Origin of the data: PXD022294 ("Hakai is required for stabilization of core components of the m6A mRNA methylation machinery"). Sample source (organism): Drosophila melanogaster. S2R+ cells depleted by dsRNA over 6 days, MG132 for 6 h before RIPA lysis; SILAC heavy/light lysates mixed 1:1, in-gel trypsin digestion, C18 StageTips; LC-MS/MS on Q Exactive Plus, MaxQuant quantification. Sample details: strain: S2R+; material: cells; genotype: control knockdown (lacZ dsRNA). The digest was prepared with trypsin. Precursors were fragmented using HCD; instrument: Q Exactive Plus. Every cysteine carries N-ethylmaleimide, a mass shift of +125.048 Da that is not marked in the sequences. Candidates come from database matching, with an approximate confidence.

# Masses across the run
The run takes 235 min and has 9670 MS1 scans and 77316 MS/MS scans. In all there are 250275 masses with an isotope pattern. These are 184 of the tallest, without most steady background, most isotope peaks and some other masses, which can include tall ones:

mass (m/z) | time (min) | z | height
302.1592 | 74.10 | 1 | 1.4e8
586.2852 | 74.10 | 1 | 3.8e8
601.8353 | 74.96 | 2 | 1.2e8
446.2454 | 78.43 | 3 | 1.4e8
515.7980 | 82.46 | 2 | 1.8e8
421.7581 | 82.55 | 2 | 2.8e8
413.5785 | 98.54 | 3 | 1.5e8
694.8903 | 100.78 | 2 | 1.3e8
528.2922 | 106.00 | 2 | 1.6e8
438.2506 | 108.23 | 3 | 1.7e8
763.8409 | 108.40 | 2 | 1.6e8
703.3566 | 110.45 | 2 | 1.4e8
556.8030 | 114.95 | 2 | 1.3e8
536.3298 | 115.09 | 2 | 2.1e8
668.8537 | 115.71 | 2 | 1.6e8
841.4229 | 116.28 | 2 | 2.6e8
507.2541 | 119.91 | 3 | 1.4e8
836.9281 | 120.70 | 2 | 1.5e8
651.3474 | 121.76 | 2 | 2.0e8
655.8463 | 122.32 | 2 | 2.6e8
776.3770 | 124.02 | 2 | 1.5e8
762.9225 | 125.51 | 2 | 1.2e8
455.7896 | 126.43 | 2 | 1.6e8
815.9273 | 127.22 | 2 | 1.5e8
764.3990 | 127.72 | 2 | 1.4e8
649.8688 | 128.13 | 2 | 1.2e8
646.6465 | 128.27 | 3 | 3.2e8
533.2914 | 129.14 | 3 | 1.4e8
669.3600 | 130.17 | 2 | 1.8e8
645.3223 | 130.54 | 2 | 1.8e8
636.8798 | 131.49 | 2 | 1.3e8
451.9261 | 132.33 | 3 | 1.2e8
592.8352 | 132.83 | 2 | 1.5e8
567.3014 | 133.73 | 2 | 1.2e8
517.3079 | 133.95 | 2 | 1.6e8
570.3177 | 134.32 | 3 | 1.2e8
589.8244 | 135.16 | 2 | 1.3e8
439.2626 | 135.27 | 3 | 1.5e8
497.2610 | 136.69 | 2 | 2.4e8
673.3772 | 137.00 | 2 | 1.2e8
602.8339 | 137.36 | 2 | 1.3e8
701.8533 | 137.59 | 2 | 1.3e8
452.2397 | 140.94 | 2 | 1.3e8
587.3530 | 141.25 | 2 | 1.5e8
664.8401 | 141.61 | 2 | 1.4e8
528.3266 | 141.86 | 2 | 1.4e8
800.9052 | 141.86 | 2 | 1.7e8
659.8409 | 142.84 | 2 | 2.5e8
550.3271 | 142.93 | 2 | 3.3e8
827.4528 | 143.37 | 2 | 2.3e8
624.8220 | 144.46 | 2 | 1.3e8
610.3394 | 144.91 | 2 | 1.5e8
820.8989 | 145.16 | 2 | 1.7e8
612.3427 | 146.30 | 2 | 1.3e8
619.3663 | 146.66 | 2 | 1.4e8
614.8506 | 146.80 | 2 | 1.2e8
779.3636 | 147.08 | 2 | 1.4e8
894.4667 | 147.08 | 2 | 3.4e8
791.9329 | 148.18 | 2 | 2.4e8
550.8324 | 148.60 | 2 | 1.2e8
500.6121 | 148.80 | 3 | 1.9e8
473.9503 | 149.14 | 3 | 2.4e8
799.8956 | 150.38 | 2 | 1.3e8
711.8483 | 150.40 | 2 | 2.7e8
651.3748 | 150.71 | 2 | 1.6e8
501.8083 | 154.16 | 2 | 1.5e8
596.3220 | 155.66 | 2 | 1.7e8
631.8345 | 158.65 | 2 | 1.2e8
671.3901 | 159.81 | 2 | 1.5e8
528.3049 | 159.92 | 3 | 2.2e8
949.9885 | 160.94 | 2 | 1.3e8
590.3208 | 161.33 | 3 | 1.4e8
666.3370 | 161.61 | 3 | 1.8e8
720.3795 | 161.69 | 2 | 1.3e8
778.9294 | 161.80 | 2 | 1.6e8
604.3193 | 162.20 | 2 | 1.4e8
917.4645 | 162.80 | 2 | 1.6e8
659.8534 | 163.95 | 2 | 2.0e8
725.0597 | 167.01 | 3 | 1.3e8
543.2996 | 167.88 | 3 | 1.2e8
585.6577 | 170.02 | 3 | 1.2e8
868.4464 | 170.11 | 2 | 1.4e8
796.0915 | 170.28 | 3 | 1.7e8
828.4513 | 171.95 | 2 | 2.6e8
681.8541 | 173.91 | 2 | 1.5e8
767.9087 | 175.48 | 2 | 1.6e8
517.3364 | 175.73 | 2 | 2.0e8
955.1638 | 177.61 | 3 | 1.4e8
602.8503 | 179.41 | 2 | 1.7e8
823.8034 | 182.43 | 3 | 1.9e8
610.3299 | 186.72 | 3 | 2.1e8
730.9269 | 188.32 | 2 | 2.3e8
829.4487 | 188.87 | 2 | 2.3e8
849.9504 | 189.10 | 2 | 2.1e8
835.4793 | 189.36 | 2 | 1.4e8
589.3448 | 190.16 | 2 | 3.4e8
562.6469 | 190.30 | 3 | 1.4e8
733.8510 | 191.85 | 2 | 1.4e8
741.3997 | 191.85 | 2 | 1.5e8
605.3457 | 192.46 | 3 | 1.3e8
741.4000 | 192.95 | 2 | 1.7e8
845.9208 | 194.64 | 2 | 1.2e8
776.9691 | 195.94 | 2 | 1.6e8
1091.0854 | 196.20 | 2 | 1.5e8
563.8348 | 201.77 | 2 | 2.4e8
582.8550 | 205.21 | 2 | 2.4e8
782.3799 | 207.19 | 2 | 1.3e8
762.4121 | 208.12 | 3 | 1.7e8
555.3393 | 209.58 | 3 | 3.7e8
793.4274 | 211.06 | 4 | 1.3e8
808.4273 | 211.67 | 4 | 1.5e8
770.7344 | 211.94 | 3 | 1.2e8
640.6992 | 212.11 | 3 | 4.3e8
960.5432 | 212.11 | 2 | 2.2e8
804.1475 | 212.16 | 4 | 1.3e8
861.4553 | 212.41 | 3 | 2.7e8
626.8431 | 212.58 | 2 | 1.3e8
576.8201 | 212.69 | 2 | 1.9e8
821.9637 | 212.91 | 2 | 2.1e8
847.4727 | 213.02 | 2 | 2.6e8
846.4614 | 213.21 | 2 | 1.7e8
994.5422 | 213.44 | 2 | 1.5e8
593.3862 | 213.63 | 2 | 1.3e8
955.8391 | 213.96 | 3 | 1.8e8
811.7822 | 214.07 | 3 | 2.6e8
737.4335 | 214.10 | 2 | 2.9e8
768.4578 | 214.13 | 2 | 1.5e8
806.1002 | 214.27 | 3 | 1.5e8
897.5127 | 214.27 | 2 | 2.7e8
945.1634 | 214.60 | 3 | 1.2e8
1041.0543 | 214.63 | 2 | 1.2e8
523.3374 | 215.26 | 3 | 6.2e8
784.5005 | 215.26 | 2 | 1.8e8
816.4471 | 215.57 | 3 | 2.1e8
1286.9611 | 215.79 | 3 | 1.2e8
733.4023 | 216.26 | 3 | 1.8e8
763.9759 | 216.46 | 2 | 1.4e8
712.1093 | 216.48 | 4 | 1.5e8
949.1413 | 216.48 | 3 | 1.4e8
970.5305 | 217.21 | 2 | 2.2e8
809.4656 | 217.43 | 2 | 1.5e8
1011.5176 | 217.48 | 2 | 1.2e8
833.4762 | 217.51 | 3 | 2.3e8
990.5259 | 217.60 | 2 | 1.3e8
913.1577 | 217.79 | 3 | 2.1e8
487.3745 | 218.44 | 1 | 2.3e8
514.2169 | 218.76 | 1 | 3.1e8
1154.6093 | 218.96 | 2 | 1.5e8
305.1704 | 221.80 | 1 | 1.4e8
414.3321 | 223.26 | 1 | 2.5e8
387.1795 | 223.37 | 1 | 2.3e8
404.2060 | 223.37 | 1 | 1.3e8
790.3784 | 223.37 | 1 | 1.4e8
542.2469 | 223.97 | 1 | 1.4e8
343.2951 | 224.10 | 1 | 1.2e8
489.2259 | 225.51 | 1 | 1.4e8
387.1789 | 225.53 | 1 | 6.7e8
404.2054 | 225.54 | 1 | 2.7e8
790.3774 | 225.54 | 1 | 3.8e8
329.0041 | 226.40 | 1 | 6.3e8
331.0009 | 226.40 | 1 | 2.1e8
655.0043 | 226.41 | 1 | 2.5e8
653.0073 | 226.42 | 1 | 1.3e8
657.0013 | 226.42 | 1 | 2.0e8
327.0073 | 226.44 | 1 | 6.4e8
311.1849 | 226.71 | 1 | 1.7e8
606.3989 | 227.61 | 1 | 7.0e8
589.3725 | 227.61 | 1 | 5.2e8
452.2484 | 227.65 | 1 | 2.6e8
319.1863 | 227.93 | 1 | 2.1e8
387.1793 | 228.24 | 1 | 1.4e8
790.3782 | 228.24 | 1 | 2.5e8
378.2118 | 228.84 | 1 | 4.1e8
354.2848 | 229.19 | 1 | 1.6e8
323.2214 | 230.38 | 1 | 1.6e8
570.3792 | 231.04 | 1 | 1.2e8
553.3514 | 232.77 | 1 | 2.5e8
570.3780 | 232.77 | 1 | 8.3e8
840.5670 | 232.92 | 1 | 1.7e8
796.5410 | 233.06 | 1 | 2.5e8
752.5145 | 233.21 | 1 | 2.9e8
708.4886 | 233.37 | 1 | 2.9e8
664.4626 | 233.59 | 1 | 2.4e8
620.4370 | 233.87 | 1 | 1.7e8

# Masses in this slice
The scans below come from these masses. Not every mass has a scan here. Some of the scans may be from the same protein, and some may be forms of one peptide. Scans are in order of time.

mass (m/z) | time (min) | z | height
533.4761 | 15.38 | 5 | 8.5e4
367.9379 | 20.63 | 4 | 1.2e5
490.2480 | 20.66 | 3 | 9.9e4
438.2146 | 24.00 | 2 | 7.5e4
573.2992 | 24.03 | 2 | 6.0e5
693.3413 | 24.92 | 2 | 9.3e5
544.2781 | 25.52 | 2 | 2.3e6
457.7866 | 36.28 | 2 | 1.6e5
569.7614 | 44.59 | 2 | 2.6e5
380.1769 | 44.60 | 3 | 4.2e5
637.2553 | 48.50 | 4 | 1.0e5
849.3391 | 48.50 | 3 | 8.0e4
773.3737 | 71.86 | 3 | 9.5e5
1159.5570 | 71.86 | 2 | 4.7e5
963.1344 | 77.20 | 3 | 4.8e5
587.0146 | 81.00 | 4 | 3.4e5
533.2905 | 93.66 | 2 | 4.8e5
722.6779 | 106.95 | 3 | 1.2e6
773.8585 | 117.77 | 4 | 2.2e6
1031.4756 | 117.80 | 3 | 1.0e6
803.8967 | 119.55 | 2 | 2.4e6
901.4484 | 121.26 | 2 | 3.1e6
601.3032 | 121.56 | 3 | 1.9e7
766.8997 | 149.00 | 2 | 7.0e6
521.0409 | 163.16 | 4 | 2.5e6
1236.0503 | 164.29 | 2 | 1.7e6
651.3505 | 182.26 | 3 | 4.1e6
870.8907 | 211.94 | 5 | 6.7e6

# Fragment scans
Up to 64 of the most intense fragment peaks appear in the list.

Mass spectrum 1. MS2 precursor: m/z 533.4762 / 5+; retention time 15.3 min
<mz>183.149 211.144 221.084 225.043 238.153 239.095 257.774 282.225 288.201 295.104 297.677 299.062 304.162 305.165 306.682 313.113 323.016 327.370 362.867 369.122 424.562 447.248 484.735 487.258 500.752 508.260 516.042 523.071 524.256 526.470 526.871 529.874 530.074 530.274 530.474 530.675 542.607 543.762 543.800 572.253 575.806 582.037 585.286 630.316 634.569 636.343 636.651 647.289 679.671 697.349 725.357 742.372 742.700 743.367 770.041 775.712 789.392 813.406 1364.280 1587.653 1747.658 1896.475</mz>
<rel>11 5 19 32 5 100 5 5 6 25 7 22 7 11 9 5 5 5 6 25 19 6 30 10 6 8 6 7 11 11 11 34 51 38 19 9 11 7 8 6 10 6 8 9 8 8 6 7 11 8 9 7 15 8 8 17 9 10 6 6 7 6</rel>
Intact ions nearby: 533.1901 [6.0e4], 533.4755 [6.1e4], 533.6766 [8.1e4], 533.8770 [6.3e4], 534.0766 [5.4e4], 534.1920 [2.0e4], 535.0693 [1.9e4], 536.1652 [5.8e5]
Candidates, best first: {"KPITSTGAHQQQDGQLHSHHTAKR": 0.90}
Source protein: Zinc finger protein hangover (hang, Q9VXG1)
What each peak is: 238.153 is y4++; 306.682 is y5++; 487.258 is y8++; 543.800 is y9++; 362.867 is y9+++; 636.343 is y11++; 424.562 is y11+++; 636.651 is y16+++; 775.712 is y21+++; 813.406 is y22+++; 447.248 is b9++; 725.357 is b14++; 789.392 is b15++; 297.677 is y5-H2O++; 529.874 is parent-H2O^5; 530.074 is parent-NH3^5; 530.274 is parent-NH3^5 iso1; 530.474 is parent-NH3^5 iso2; 530.675 is parent-NH3^5 iso3

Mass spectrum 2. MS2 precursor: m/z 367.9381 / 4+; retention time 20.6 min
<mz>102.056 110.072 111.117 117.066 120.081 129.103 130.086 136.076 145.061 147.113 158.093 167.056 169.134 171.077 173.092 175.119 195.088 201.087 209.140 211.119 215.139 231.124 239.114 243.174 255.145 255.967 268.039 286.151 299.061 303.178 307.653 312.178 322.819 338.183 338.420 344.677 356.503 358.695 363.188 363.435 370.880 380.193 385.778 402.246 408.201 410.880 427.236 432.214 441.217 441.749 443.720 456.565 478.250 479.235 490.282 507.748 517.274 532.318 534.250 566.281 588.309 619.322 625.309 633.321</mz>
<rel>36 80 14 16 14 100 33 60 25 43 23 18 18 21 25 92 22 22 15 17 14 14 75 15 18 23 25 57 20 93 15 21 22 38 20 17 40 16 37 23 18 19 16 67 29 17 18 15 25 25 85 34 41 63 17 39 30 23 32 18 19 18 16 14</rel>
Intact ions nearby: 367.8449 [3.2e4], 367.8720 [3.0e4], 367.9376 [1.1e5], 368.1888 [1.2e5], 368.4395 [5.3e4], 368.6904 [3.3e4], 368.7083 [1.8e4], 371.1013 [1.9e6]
Candidates, best first: {"THVYDKHADVQR": 0.99}
Source protein: Zinc finger protein hangover (hang, Q9VXG1)
What each peak is: 175.119 is y1; 303.178 is y2; 402.246 is y3; 517.274 is y4; 588.309 is y5; 363.188 is y6++; 427.236 is y7++; 566.281 is y9++; 410.880 is y10+++; 456.565 is y11+++; 239.114 is b2; 338.183 is b3; 441.217 is b7++; 534.250 is b9++; 356.503 is b9+++; 432.214 is b11+++; 158.093 is y1-NH3; 286.151 is y2-NH3; 211.119 is a2; 363.435 is parent-H2O++++; 110.072 is immonium H; 136.076 is immonium Y

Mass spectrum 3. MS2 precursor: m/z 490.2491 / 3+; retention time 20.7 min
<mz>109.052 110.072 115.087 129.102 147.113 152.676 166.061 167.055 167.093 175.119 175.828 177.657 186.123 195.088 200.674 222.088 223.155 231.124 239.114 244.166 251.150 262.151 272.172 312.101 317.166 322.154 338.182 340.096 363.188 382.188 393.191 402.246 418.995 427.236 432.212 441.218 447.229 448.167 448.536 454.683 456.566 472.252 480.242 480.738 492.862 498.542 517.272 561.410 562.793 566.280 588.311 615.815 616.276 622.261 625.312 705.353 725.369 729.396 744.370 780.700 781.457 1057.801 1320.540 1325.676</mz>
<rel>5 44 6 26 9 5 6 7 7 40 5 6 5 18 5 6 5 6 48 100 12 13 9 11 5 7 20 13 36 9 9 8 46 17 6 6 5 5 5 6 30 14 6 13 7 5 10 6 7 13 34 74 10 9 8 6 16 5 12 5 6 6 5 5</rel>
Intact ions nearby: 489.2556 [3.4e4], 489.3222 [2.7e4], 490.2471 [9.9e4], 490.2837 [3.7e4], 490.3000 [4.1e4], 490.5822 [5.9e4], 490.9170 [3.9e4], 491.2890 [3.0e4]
The same neutral mass as scan 2, in a different charge state and at about the same time. The peaks in common include that scan's y1, y3, y4, y5, y6++, y7++, y9++ and y11+++.
Candidates, best first: {"THVYDKHADVQR": 0.99}
Source protein: Zinc finger protein hangover (hang, Q9VXG1)
What each peak is: 175.119 is y1; 402.246 is y3; 517.272 is y4; 588.311 is y5; 725.369 is y6; 363.188 is y6++; 427.236 is y7++; 566.280 is y9++; 615.815 is y10++; 456.566 is y11+++; 239.114 is b2; 338.182 is b3; 616.276 is b5; 744.370 is b6; 441.218 is b7++; 432.212 is b7-H2O++; 110.072 is immonium H

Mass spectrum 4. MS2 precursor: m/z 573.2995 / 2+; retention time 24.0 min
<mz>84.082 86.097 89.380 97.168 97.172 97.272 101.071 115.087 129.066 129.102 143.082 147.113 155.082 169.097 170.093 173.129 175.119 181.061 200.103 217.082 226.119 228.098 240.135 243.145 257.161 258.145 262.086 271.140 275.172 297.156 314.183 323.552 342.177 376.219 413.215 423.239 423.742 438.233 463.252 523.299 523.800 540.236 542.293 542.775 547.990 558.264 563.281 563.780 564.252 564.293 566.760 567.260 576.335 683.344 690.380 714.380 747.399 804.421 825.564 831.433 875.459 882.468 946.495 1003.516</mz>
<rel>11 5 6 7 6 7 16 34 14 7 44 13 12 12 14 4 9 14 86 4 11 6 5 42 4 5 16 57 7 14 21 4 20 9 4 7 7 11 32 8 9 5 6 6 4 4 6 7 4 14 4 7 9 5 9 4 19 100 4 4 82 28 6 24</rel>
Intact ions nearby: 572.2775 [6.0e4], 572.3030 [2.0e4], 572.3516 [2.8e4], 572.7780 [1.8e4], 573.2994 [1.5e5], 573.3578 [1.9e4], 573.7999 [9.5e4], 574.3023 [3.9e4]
Candidates, best first: {"AAGAAGGNISTQK": 0.99}
Source protein: Zinc finger protein hangover (hang, Q9VXG1)
What each peak is: 147.113 is y1; 275.172 is y2; 376.219 is y3; 463.252 is y4; 576.335 is y5; 690.380 is y6; 747.399 is y7; 804.421 is y8; 875.459 is y9; 438.233 is y9++; 946.495 is y10; 1003.516 is y11; 143.082 is b2; 200.103 is b3; 271.140 is b4; 342.177 is b5; 683.344 is b9; 129.102 is y1-H2O; 257.161 is y2-H2O; 258.145 is y2-NH3; 115.087 is a2; 243.145 is a4; 314.183 is a5; 564.293 is parent-H2O++; 129.066 is internal-AG; 84.082 is immonium K-NH3; 86.097 is immonium L/I; 101.071 is immonium Q

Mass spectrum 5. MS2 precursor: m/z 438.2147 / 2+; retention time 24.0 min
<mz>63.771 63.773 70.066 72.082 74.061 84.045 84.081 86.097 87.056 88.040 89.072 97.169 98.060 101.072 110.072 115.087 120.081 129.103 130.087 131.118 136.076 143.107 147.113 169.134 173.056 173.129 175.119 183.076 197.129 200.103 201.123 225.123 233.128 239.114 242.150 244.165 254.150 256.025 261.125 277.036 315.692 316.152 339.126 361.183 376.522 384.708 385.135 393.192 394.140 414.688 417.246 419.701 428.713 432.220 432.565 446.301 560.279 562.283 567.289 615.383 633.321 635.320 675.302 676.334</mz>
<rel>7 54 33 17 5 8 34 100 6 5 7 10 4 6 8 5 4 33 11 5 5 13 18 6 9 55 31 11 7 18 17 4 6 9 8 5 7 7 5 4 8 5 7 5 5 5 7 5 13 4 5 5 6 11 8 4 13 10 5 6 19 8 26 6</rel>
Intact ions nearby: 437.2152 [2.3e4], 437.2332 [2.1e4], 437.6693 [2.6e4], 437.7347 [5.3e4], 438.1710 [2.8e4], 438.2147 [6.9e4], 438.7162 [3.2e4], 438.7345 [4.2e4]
Candidates, best first: {"SLDQAADR": 0.99}
Source protein: Zinc finger protein hangover (hang, Q9VXG1)
What each peak is: 175.119 is y1; 361.183 is y3; 432.220 is y4; 560.279 is y5; 675.302 is y6; 201.123 is b2; 316.152 is b3; 173.129 is a2; 84.045 is immonium Q-NH3; 86.097 is immonium L/I; 88.040 is immonium D; 101.072 is immonium Q

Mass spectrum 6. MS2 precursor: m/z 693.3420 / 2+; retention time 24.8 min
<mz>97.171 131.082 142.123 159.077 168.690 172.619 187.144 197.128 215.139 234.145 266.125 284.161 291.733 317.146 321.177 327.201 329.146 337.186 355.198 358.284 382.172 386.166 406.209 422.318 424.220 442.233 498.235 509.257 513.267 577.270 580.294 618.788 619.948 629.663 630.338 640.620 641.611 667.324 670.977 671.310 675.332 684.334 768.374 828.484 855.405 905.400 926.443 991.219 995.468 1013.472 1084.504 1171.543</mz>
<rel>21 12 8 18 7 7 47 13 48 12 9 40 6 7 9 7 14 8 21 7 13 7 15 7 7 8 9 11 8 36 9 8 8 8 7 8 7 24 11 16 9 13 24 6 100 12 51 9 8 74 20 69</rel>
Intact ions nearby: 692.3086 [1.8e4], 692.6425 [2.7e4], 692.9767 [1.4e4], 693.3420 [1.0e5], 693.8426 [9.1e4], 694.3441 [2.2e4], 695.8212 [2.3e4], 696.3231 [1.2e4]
Candidates, best first: {"LTSASASTSASTSSK": 0.99}
Source protein: Zinc finger protein hangover (hang, Q9VXG1)
What each peak is: 234.145 is y2; 321.177 is y3; 509.257 is y5; 580.294 is y6; 667.324 is y7; 768.374 is y8; 855.405 is y9; 926.443 is y10; 1013.472 is y11; 1084.504 is y12; 1171.543 is y13; 215.139 is b2; 995.468 is y11-H2O; 498.235 is y11-H2O++; 577.270 is y13-H2O++; 197.128 is b2-H2O; 284.161 is b3-H2O; 355.198 is b4-H2O; 442.233 is b5-H2O; 513.267 is b6-H2O; 187.144 is a2; 684.334 is parent-H2O++; 131.082 is internal-SA-CO; 159.077 is internal-SA; 317.146 is internal-SASA

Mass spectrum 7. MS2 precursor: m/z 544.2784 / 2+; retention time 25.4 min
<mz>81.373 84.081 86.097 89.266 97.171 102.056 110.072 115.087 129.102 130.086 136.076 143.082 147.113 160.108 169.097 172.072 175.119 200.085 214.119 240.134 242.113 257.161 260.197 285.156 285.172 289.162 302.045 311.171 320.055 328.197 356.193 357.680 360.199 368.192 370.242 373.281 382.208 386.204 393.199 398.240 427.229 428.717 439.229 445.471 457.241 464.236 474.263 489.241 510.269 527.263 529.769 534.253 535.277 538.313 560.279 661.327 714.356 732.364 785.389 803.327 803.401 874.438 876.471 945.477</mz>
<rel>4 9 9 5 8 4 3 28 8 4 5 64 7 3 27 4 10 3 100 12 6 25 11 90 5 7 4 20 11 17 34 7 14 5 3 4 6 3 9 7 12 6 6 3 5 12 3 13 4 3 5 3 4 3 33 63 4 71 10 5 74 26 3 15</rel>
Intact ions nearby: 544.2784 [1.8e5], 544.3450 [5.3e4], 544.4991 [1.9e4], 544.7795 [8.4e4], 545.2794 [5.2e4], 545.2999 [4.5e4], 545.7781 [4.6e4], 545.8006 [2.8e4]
Candidates, best first: {"AAAAAATAEANR": 0.99}
Source protein: Zinc finger protein hangover (hang, Q9VXG1)
What each peak is: 175.119 is y1; 289.162 is y2; 360.199 is y3; 489.241 is y4; 560.279 is y5; 661.327 is y6; 732.364 is y7; 803.401 is y8; 874.438 is y9; 945.477 is y10; 143.082 is b2; 214.119 is b3; 285.156 is b4; 356.193 is b5; 427.229 is b6; 714.356 is y7-H2O; 357.680 is y7-H2O++; 785.389 is y8-H2O; 393.199 is y8-H2O++; 428.717 is y9-H2O++; 464.236 is y10-H2O++; 510.269 is b7-H2O; 115.087 is a2; 257.161 is a4; 328.197 is a5; 535.277 is parent-H2O++; 102.056 is immonium E

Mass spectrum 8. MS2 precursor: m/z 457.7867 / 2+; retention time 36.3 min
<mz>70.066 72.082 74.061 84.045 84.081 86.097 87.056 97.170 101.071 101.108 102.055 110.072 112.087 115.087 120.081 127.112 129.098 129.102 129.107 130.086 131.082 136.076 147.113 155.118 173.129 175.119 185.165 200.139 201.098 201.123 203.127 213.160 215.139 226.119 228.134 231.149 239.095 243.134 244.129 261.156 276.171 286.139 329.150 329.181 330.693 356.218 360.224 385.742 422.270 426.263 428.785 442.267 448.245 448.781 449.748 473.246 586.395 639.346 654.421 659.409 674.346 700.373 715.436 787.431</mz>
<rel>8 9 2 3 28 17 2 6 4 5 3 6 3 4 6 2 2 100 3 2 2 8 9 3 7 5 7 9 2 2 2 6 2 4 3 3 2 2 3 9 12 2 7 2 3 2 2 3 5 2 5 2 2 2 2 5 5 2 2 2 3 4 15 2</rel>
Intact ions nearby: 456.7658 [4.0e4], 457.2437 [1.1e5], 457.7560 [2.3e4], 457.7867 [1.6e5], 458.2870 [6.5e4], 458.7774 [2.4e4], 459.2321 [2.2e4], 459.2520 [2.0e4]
Candidates, best first: {"AKELLVNK": 0.99}
Source protein: Zinc finger protein hangover (hang, Q9VXG1)
What each peak is: 147.113 is y1; 261.156 is y2; 360.224 is y3; 586.395 is y5; 715.436 is y6; 422.270 is y7++; 200.139 is b2; 329.181 is b3; 442.267 is b4; 654.421 is b6; 129.102 is y1-H2O; 130.086 is y1-NH3; 244.129 is y2-NH3; 448.781 is parent-H2O++; 356.218 is internal-ELL; 72.082 is immonium V; 84.045 is immonium E-H2O; 84.081 is immonium K-NH3; 86.097 is immonium L/I; 87.056 is immonium N; 101.108 is immonium K; 102.055 is immonium E

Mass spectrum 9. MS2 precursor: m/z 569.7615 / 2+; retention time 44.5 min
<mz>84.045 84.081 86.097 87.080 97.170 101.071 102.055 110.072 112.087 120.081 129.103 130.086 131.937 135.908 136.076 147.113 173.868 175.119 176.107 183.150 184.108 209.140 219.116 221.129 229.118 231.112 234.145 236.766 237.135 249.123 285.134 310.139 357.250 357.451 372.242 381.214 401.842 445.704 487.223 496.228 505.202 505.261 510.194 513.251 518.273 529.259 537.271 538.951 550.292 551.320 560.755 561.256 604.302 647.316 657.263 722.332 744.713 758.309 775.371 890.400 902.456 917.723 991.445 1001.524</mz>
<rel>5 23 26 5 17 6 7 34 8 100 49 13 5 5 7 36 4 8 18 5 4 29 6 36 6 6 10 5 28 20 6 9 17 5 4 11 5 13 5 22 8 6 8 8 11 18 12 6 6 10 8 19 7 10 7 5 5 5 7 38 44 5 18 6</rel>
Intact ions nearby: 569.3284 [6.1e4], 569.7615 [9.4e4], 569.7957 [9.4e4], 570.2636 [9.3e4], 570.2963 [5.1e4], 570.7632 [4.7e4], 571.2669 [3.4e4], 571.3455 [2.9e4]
Candidates, best first: {"FTDQEHFSK": 0.99}
Source protein: Zinc finger protein hangover (hang, Q9VXG1)
What each peak is: 147.113 is y1; 234.145 is y2; 381.214 is y3; 518.273 is y4; 647.316 is y5; 775.371 is y6; 890.400 is y7; 445.704 is y7++; 991.445 is y8; 496.228 is y8++; 249.123 is b2; 758.309 is b6; 129.103 is y1-H2O; 130.086 is y1-NH3; 487.223 is y8-H2O++; 231.112 is b2-H2O; 221.129 is a2; 560.755 is parent-H2O++; 285.134 is internal-HF; 510.194 is internal-DQEH; 84.045 is immonium E-H2O; 84.081 is immonium K-NH3; 101.071 is immonium Q; 102.055 is immonium E; 110.072 is immonium H; 120.081 is immonium F

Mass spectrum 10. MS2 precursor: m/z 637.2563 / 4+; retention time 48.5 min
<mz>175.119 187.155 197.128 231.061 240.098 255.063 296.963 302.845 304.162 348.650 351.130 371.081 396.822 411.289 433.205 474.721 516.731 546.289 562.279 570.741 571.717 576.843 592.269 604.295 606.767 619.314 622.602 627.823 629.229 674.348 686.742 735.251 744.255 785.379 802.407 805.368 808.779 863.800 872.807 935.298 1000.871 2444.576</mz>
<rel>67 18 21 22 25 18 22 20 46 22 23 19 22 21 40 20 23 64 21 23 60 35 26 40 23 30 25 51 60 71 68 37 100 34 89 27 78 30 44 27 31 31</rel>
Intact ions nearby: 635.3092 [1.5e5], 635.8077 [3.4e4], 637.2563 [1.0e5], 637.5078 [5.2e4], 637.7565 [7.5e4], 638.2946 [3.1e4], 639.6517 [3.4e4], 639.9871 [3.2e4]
Candidates, best first: {"HKTGDDDDEEDDDEQQQLEER": 0.99}
Source protein: Zinc finger protein hangover (hang, Q9VXG1)
What each peak is: 175.119 is y1; 304.162 is y2; 433.205 is y3; 546.289 is y4; 674.348 is y5; 802.407 is y6; 571.717 is b10++; 629.229 is b11++; 686.742 is b12++; 744.255 is b13++; 808.779 is b14++; 872.807 is b15++; 1000.871 is b17++; 785.379 is y6-NH3; 735.251 is b13-H2O++; 863.800 is b15-H2O++; 231.061 is internal-DD

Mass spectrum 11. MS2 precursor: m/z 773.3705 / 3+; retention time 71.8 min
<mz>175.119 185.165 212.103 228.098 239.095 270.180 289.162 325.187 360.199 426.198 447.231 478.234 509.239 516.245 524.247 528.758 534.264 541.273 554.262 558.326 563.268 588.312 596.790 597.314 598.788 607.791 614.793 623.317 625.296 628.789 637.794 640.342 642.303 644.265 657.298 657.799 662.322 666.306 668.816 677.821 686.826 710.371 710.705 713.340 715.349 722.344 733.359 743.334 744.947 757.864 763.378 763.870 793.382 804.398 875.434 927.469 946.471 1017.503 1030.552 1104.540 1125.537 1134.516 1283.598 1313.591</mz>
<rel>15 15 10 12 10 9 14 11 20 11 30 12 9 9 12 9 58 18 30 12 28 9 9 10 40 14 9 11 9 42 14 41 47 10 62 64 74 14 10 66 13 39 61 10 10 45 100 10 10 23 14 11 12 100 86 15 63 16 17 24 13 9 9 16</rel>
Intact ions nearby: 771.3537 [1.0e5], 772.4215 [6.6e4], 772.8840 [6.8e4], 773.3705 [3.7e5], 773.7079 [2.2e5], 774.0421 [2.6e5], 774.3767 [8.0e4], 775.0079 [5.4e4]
Candidates, best first: {"LAGGNQVGGGGSTSASAAAAAQSSANR": 0.99}
Source protein: Zinc finger protein hangover (hang, Q9VXG1)
What each peak is: 175.119 is y1; 289.162 is y2; 360.199 is y3; 447.231 is y4; 534.264 is y5; 662.322 is y6; 733.359 is y7; 804.398 is y8; 875.434 is y9; 946.471 is y10; 1017.503 is y11; 1104.540 is y12; 541.273 is b6; 640.342 is b7; 715.349 is y7-H2O; 524.247 is b6-NH3; 623.317 is b7-NH3; 1125.537 is b14-H2O; 1283.598 is b16-H2O

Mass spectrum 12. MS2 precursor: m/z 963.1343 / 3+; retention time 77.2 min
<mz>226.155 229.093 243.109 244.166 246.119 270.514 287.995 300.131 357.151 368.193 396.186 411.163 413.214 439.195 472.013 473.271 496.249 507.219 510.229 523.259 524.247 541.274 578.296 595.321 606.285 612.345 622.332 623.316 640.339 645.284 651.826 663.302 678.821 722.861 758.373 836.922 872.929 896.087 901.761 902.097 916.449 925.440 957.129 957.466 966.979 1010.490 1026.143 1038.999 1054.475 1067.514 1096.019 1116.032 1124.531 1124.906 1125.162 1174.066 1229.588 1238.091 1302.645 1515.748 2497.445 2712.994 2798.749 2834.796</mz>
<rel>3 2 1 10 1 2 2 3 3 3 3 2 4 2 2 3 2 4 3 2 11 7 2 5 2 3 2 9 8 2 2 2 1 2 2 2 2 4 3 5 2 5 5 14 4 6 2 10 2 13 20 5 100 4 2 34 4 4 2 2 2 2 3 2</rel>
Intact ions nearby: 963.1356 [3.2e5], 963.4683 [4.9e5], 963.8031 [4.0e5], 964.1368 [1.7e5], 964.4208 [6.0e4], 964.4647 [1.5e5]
Against scan 11, this peptide measures about 569.29 Da heavier. Shared peaks include that scan's b6 and b7. Moved by the same mass: scan 11's y7 to 1302.645 (y13 here), y10 to 1515.748 (y16 here).
Candidates, best first: {"LAGGNQVGGGGSTSASAAAAAQSSANRDASAPK": 0.90}
Source protein: Zinc finger protein hangover (hang, Q9VXG1)
What each peak is: 244.166 is y2; 473.271 is y5; 1302.645 is y13; 651.826 is y13++; 722.861 is y15++; 1515.748 is y16; 758.373 is y16++; 872.929 is y19++; 916.449 is y20++; 966.979 is y21++; 1010.490 is y22++; 1038.999 is y23++; 1067.514 is y24++; 1096.019 is y25++; 1124.531 is y26++; 1174.066 is y27++; 1238.091 is y28++; 901.761 is y31+++; 925.440 is y32+++; 413.214 is b5; 541.274 is b6; 640.339 is b7; 226.155 is y2-H2O; 1229.588 is y28-NH3++; 396.186 is b5-NH3; 523.259 is b6-H2O; 524.247 is b6-NH3; 622.332 is b7-H2O; 623.316 is b7-NH3; 612.345 is a7; 957.129 is parent-H2O+++; 957.466 is parent-NH3+++; 229.093 is internal-GGN; 243.109 is internal-NQ; 300.131 is internal-GNQ; 357.151 is internal-GGNQ; 902.097 is y31+++ iso1

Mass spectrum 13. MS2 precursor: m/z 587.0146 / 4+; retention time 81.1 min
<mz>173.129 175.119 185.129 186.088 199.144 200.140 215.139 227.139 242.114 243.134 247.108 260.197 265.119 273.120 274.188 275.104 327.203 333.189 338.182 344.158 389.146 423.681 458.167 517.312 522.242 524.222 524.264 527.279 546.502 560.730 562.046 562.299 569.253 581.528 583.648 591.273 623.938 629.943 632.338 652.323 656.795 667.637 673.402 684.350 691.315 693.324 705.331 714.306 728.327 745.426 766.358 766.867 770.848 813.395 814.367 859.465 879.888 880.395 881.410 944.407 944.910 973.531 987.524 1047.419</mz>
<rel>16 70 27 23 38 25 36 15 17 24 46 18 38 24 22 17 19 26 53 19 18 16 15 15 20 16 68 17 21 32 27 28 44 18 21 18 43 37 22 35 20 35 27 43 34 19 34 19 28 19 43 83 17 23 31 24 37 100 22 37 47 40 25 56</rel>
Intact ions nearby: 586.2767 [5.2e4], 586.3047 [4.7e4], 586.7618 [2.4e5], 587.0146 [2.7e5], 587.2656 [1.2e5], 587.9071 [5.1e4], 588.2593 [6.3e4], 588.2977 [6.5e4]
Candidates, best first: none found

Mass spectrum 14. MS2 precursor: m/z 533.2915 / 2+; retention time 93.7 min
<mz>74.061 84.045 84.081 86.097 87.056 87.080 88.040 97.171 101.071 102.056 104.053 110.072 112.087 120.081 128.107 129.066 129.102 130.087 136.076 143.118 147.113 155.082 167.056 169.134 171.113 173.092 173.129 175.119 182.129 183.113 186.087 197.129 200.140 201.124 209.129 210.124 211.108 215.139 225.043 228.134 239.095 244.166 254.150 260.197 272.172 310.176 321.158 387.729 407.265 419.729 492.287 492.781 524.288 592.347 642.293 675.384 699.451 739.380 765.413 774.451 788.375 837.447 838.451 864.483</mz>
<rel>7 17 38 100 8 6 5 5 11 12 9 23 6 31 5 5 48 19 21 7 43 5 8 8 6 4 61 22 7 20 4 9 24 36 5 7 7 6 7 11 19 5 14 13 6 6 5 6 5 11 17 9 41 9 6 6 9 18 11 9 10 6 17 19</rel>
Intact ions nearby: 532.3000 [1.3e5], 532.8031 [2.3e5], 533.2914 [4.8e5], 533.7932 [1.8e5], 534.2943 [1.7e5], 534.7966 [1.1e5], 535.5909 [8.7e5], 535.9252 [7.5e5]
Candidates, best first: {"QVVM[Oxidation]NAFIK": 0.99}
Source protein: Zinc finger protein hangover (hang, Q9VXG1)
What each peak is: 147.113 is y1; 260.197 is y2; 407.265 is y3; 592.347 is y5; 739.380 is y6; 838.451 is y7; 419.729 is y7++; 228.134 is b2; 129.102 is y1-H2O; 130.087 is y1-NH3; 675.384 is y6-CH4SO; 774.451 is y7-CH4SO; 387.729 is y7-CH4SO++; 210.124 is b2-H2O; 211.108 is b2-NH3; 310.176 is b3-NH3; 642.293 is b6-NH3; 788.375 is b7-H2O; 101.071 is a1; 200.140 is a2; 524.288 is parent-H2O++; 186.087 is internal-NA; 84.045 is immonium Q-NH3; 84.081 is immonium K-NH3; 86.097 is immonium L/I; 87.056 is immonium N; 104.053 is immonium M; 120.081 is immonium F

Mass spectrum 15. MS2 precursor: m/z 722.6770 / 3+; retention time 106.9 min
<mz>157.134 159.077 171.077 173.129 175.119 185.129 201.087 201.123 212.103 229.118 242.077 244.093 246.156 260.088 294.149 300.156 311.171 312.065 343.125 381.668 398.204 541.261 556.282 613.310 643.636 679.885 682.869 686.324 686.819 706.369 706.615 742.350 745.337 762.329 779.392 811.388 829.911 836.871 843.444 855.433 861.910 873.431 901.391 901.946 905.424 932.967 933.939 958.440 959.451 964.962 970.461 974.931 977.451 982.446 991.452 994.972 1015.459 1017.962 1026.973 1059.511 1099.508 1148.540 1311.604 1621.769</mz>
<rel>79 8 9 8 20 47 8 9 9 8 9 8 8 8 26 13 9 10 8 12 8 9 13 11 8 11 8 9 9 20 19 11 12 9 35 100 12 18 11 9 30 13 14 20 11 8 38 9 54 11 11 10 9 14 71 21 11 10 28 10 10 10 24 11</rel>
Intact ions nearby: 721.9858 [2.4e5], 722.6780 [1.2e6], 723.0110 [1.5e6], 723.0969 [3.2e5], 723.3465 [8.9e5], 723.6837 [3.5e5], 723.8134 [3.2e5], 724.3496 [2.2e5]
Candidates, best first: {"LADGSTPNVYTGRYDYVM[Oxidation]K": 0.99}
Source protein: Zinc finger protein hangover (hang, Q9VXG1)
What each peak is: 294.149 is y2; 556.282 is y4; 1148.540 is y9; 1311.604 is y10; 1621.769 is y13; 811.388 is y13++; 861.910 is y14++; 905.424 is y15++; 933.939 is y16++; 991.452 is y17++; 1026.973 is y18++; 185.129 is b2; 300.156 is b3; 779.392 is y13-CH4SO++; 829.911 is y14-CH4SO++; 873.431 is y15-CH4SO++; 959.451 is y17-CH4SO++; 982.446 is y17-H2O++; 994.972 is y18-CH4SO++; 1017.962 is y18-H2O++; 157.134 is a2; 159.077 is internal-TG; 212.103 is internal-PN; 242.077 is internal-DGS-H2O; 244.093 is internal-ADG; 260.088 is internal-DGS; 311.171 is internal-PNV

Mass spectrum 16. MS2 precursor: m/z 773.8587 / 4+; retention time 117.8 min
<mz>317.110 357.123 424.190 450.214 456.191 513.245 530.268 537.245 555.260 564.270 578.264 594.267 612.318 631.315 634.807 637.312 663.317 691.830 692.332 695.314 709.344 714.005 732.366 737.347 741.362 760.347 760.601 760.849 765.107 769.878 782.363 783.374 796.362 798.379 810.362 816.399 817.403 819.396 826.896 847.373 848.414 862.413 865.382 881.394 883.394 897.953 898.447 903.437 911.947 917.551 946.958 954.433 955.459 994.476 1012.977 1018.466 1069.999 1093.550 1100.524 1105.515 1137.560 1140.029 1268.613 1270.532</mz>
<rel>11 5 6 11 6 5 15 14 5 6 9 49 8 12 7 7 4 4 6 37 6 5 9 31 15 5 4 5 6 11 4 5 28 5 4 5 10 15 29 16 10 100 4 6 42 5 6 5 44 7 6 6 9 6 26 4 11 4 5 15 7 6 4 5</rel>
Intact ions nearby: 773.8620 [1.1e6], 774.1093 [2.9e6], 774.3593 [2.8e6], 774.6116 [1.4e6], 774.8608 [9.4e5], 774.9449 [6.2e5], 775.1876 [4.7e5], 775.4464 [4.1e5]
Candidates, best first: {"FLDHVYQDHLGGVGGGAVSDNASTTGSGM[Oxidation]AR": 0.99}
Source protein: Zinc finger protein hangover (hang, Q9VXG1)
What each peak is: 450.214 is y4; 537.245 is y5; 594.267 is y6; 695.314 is y7; 796.362 is y8; 883.394 is y9; 954.433 is y10; 1270.532 is y13; 513.245 is b4; 612.318 is b5; 903.437 is b7; 1018.466 is b8; 578.264 is b9++; 1268.613 is b10; 634.807 is b10++; 663.317 is b11++; 691.830 is b12++; 741.362 is b13++; 769.878 is b14++; 798.379 is b15++; 826.896 is b16++; 862.413 is b17++; 911.947 is b18++; 955.459 is b19++; 637.312 is b19+++; 1012.977 is b20++; 1069.999 is b21++; 1105.515 is b22++; 737.347 is b22+++; 530.268 is y6-CH4SO; 631.315 is y7-CH4SO; 732.366 is y8-CH4SO; 819.396 is y9-CH4SO; 865.382 is y9-H2O; 847.373 is y19-NH3++; 946.958 is b19-NH3++; 1140.029 is b23-H2O++; 317.110 is internal-SDN; 692.332 is b12++ iso1

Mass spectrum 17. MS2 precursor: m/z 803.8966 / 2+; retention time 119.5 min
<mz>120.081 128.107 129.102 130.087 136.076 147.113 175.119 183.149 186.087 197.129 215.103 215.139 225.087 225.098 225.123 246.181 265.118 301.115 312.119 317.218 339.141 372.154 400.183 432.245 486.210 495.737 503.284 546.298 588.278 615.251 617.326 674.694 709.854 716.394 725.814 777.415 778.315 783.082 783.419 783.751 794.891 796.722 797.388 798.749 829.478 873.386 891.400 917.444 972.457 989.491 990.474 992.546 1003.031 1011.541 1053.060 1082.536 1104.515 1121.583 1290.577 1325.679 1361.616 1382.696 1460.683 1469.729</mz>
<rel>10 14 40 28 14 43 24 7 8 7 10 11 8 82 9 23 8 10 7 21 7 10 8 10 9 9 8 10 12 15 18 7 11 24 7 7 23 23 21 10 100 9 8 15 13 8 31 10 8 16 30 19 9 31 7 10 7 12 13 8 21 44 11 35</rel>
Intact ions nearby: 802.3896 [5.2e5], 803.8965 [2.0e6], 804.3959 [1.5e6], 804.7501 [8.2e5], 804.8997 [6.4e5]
Candidates, best first: {"HSGGFEYIVNADAVK": 0.99}
Source protein: Zinc finger protein hangover (hang, Q9VXG1)
What each peak is: 147.113 is y1; 246.181 is y2; 317.218 is y3; 432.245 is y4; 503.284 is y5; 617.326 is y6; 716.394 is y7; 829.478 is y8; 992.546 is y9; 1121.583 is y10; 1325.679 is y12; 1382.696 is y13; 1469.729 is y14; 225.098 is b2; 339.141 is b4; 486.210 is b5; 615.251 is b6; 778.315 is b7; 891.400 is b8; 990.474 is b9; 495.737 is b9++; 1104.515 is b10; 588.278 is b11++; 1290.577 is b12; 1361.616 is b13; 1460.683 is b14; 129.102 is y1-H2O; 130.087 is y1-NH3; 873.386 is b8-H2O; 972.457 is b9-H2O; 794.891 is parent-H2O++; 186.087 is internal-NA; 301.115 is internal-NAD; 372.154 is internal-NADA; 400.183 is internal-VNAD; 120.081 is immonium F; 136.076 is immonium Y

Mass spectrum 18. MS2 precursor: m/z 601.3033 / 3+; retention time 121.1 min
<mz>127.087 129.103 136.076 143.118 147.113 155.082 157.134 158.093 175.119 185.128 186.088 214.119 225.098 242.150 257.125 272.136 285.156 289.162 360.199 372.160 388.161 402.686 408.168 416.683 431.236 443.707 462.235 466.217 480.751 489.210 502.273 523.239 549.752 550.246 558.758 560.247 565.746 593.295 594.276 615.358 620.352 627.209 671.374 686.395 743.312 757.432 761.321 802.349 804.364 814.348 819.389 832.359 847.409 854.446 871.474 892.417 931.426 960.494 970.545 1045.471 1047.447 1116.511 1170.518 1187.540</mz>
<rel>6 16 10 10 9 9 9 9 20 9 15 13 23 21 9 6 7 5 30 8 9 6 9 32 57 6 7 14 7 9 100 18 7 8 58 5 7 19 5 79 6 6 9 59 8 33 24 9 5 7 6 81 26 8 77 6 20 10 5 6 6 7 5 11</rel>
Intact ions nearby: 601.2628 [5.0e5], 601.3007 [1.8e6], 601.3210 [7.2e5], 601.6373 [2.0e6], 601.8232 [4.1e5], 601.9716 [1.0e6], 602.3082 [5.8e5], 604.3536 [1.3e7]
Candidates, best first: {"SHYTASNAVNAALAAANR": 0.99}
Source protein: Zinc finger protein hangover (hang, Q9VXG1)
What each peak is: 175.119 is y1; 289.162 is y2; 360.199 is y3; 431.236 is y4; 502.273 is y5; 615.358 is y6; 686.395 is y7; 757.432 is y8; 871.474 is y9; 970.545 is y10; 225.098 is b2; 388.161 is b3; 489.210 is b4; 560.247 is b5; 761.321 is b7; 832.359 is b8; 416.683 is b8++; 931.426 is b9; 466.217 is b9++; 1045.471 is b10; 523.239 is b10++; 1116.511 is b11; 558.758 is b11++; 1187.540 is b12; 594.276 is b12++; 158.093 is y1-NH3; 272.136 is y2-NH3; 854.446 is y9-NH3; 743.312 is b7-H2O; 372.160 is b7-H2O++; 814.348 is b8-H2O; 408.168 is b8-NH3++; 549.752 is b11-H2O++; 550.246 is b11-NH3++; 1170.518 is b12-NH3; 804.364 is a8; 157.134 is internal-AL-CO; 185.128 is internal-AL; 186.088 is internal-NA; 214.119 is internal-VN; 257.125 is internal-NAA; 285.156 is internal-NAV; 136.076 is immonium Y

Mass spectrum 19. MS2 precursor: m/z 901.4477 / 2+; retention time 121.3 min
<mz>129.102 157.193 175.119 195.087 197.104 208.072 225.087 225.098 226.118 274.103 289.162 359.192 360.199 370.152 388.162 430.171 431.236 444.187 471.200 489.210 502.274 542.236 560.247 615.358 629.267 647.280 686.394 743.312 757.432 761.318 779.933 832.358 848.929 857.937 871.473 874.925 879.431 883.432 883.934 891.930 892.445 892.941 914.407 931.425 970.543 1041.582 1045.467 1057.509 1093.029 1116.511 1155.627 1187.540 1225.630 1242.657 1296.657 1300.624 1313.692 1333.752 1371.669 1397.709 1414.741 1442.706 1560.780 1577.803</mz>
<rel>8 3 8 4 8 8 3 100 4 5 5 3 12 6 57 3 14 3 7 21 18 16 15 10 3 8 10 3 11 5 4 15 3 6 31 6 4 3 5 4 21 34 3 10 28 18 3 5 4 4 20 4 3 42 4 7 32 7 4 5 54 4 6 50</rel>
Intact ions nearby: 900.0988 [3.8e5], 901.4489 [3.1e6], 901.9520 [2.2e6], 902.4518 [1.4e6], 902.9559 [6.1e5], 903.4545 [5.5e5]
The same neutral mass as scan 18, in a different charge state and at about the same time. Shared peaks include scan 18's y3, y4, y5, y6, y7, y8, y9 and y10.
Candidates, best first: {"SHYTASNAVNAALAAANR": 0.99}
Source protein: Zinc finger protein hangover (hang, Q9VXG1)
What each peak is: 175.119 is y1; 289.162 is y2; 360.199 is y3; 431.236 is y4; 502.274 is y5; 615.358 is y6; 686.394 is y7; 757.432 is y8; 871.473 is y9; 970.543 is y10; 1041.582 is y11; 1155.627 is y12; 1242.657 is y13; 1313.692 is y14; 1414.741 is y15; 1577.803 is y16; 857.937 is y17++; 225.098 is b2; 388.162 is b3; 489.210 is b4; 560.247 is b5; 647.280 is b6; 761.318 is b7; 832.358 is b8; 931.425 is b9; 1045.467 is b10; 1116.511 is b11; 1187.540 is b12; 1300.624 is b13; 1371.669 is b14; 1442.706 is b15; 1225.630 is y13-NH3; 1296.657 is y14-NH3; 1397.709 is y15-NH3; 1560.780 is y16-NH3; 848.929 is y17-H2O++; 370.152 is b3-H2O; 471.200 is b4-H2O; 542.236 is b5-H2O; 629.267 is b6-H2O; 743.312 is b7-H2O; 914.407 is b9-NH3; 197.104 is a2; 892.445 is parent-H2O++; 892.941 is parent-NH3++

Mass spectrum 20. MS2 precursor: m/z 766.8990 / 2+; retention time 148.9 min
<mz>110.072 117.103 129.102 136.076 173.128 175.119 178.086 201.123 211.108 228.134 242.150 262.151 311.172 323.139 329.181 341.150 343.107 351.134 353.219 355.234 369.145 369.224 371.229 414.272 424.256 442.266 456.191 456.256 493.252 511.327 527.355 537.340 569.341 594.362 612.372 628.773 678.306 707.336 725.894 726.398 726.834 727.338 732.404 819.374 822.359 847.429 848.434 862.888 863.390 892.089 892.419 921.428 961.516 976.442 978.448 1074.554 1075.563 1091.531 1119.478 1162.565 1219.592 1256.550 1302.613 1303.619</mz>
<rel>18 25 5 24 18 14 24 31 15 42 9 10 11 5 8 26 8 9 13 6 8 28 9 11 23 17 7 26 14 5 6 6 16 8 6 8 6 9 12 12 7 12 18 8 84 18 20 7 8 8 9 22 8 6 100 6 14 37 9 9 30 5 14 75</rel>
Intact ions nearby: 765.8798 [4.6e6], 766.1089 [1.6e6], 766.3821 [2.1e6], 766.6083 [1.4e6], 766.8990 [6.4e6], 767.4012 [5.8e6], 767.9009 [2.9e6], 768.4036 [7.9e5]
Candidates, best first: {"SLLGALGVGSSAEESR": 0.99}
Source protein: Zinc finger protein hangover (hang, Q9VXG1)
What each peak is: 175.119 is y1; 262.151 is y2; 678.306 is y6; 822.359 is y8; 921.428 is y9; 978.448 is y10; 1091.531 is y11; 1162.565 is y12; 1219.592 is y13; 201.123 is b2; 371.229 is b4; 442.266 is b5; 612.372 is b7; 353.219 is b4-H2O; 424.256 is b5-H2O; 537.340 is b6-H2O; 594.362 is b7-H2O; 173.128 is a2; 414.272 is a5; 242.150 is internal-LGA; 355.234 is internal-LLGA
Likely also present: VQCNLDYISPPR (2+), giving 228.134 is b2; 369.224 is y3; 456.191 is b3; 456.256 is y4; 569.341 is y5; 732.404 is y6; 847.429 is y7; 1074.554 is y9; 1302.613 is y10

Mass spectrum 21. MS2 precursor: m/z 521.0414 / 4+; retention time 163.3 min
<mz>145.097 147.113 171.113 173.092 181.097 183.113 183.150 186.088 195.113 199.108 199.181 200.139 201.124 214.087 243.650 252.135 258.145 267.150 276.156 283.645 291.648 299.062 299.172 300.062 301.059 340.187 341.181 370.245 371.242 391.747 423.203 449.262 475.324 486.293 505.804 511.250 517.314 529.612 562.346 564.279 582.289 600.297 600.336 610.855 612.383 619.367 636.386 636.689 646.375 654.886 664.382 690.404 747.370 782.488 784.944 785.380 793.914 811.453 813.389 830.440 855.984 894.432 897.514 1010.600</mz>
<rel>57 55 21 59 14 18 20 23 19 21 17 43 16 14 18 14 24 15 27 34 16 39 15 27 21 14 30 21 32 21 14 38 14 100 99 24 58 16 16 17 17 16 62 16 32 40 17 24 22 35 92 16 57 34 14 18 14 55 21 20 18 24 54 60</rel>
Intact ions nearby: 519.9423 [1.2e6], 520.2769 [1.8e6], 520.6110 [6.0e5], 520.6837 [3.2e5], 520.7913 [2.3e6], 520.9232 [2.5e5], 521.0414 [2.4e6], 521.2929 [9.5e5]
Candidates, best first: {"ATPTAASTAANILDGIHSLKK picked at isotope +1": 0.99}
Source protein: Zinc finger protein hangover (hang, Q9VXG1)
What each peak is: 147.113 is y1; 475.324 is y4; 612.383 is y5; 782.488 is y7; 391.747 is y7++; 897.514 is y8; 449.262 is y8++; 1010.600 is y9; 505.804 is y9++; 562.346 is y10++; 619.367 is y11++; 654.886 is y12++; 690.404 is y13++; 636.689 is y19+++; 173.092 is b2; 600.297 is b7; 610.855 is y11-NH3++; 646.375 is y12-NH3++; 811.453 is y16-NH3++; 252.135 is b3-H2O; 582.289 is b7-H2O; 145.097 is a2; 171.113 is internal-GI; 181.097 is internal-TP-H2O; 183.113 is internal-SL-H2O; 186.088 is internal-AN; 199.108 is internal-TP; 201.124 is internal-SL; 299.172 is internal-ANI; 341.181 is internal-PTAA

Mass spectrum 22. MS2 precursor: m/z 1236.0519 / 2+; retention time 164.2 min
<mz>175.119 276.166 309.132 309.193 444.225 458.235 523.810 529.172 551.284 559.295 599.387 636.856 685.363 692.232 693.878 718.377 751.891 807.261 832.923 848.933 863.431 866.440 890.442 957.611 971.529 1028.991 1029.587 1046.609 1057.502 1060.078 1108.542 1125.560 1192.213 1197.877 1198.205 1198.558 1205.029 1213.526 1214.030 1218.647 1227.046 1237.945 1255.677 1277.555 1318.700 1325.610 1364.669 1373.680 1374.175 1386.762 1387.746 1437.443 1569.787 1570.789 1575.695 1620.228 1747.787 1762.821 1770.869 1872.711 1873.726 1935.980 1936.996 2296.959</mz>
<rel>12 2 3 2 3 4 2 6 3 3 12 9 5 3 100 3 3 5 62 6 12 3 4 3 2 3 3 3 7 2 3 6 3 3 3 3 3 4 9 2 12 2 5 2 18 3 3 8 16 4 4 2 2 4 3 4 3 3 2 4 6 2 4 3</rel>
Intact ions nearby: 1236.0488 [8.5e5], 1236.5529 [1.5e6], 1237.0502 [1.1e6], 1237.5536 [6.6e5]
Candidates, best first: {"CEGGGYDYDNPEQYRPLLTR": 0.99}
Source protein: Zinc finger protein hangover (hang, Q9VXG1)
What each peak is: 175.119 is y1; 276.166 is y2; 599.387 is y5; 1046.609 is y8; 636.856 is y10++; 693.878 is y11++; 832.923 is y13++; 890.442 is y14++; 1028.991 is y17++; 1057.502 is y18++; 529.172 is b5; 692.232 is b6; 807.261 is b7; 1872.711 is b15; 1029.587 is y8-NH3; 1255.677 is y10-NH3; 685.363 is y11-NH3++; 1227.046 is parent-H2O++; 1873.726 is b15 iso1

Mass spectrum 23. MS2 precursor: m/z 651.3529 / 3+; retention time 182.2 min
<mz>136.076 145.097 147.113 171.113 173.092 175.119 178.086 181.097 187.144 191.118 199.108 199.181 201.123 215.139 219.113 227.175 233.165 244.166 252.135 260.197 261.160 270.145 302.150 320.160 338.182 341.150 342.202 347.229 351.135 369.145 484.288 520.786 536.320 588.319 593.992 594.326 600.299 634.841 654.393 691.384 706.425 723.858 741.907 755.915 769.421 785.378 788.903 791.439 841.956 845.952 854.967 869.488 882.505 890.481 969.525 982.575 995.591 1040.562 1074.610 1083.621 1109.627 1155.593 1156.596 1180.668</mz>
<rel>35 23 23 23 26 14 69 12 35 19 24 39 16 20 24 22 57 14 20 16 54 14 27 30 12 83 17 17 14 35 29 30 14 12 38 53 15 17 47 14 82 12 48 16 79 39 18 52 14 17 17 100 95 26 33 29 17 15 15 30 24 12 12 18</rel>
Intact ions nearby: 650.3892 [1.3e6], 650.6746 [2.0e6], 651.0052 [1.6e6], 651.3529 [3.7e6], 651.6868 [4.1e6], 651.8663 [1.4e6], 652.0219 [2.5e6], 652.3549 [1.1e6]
Candidates, best first: {"ATPTAASTAANILDGIHSLK": 0.99}
Source protein: Zinc finger protein hangover (hang, Q9VXG1)
What each peak is: 147.113 is y1; 260.197 is y2; 347.229 is y3; 484.288 is y4; 654.393 is y6; 769.421 is y7; 882.505 is y8; 995.591 is y9; 1109.627 is y10; 1180.668 is y11; 755.915 is y15++; 791.439 is y16++; 841.956 is y17++; 890.481 is y18++; 593.992 is y18+++; 173.092 is b2; 270.145 is b3; 600.299 is b7; 252.135 is b3-H2O; 145.097 is a2; 338.182 is internal-IHS; 342.202 is internal-ILD; 594.326 is y18+++ iso1

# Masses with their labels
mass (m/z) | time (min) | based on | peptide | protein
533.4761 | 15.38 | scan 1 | KPITSTGAHQQQDGQLHSHHTAKR | hang
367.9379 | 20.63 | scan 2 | THVYDKHADVQR | hang
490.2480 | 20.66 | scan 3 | THVYDKHADVQR | hang
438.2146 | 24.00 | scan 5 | SLDQAADR | hang
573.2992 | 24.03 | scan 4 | AAGAAGGNISTQK | hang
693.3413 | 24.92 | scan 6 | LTSASASTSASTSSK | hang
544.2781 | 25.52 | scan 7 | AAAAAATAEANR | hang
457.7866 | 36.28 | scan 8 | AKELLVNK | hang
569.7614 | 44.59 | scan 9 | FTDQEHFSK | hang
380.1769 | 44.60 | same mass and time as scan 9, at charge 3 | FTDQEHFSK | hang
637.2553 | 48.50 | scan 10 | HKTGDDDDEEDDDEQQQLEER | hang
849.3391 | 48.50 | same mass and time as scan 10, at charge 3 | HKTGDDDDEEDDDEQQQLEER | hang
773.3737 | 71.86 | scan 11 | LAGGNQVGGGGSTSASAAAAAQSSANR | hang
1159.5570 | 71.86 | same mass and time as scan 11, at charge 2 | LAGGNQVGGGGSTSASAAAAAQSSANR | hang
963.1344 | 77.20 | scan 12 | LAGGNQVGGGGSTSASAAAAAQSSANRDASAPK | hang
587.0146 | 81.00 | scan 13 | unassigned | -
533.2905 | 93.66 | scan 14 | QVVM[Oxidation]NAFIK | hang
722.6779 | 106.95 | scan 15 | LADGSTPNVYTGRYDYVM[Oxidation]K | hang
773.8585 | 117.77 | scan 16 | FLDHVYQDHLGGVGGGAVSDNASTTGSGM[Oxidation]AR | hang
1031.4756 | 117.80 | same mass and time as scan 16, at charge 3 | FLDHVYQDHLGGVGGGAVSDNASTTGSGM[Oxidation]AR | hang
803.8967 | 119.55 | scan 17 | HSGGFEYIVNADAVK | hang
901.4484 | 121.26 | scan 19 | SHYTASNAVNAALAAANR | hang
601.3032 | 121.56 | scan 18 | SHYTASNAVNAALAAANR | hang
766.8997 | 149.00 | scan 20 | SLLGALGVGSSAEESR | hang
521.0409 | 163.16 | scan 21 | ATPTAASTAANILDGIHSLKK picked at isotope +1 | hang
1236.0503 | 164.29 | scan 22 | CEGGGYDYDNPEQYRPLLTR | hang
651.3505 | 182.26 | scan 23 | ATPTAASTAANILDGIHSLK | hang
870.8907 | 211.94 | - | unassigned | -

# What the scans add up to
- Scans 1, 2, 3, 4, 5, 6, 7, 8, 9, 10, 11, 12, 14, 15, 16, 17, 18, 19, 20, 21, 22 and 23: 20 peptides of Zinc finger protein hangover (hang, Q9VXG1). These scans cover residues 205-225, 373-397, 400-428, 572-579, 598-609, 658-688, 700-715, 729-761, 831-864, 929-946, 999-1006, 1103-1117, 1239-1262, 1267-1287 and 1327-1335 of its 1959 residues.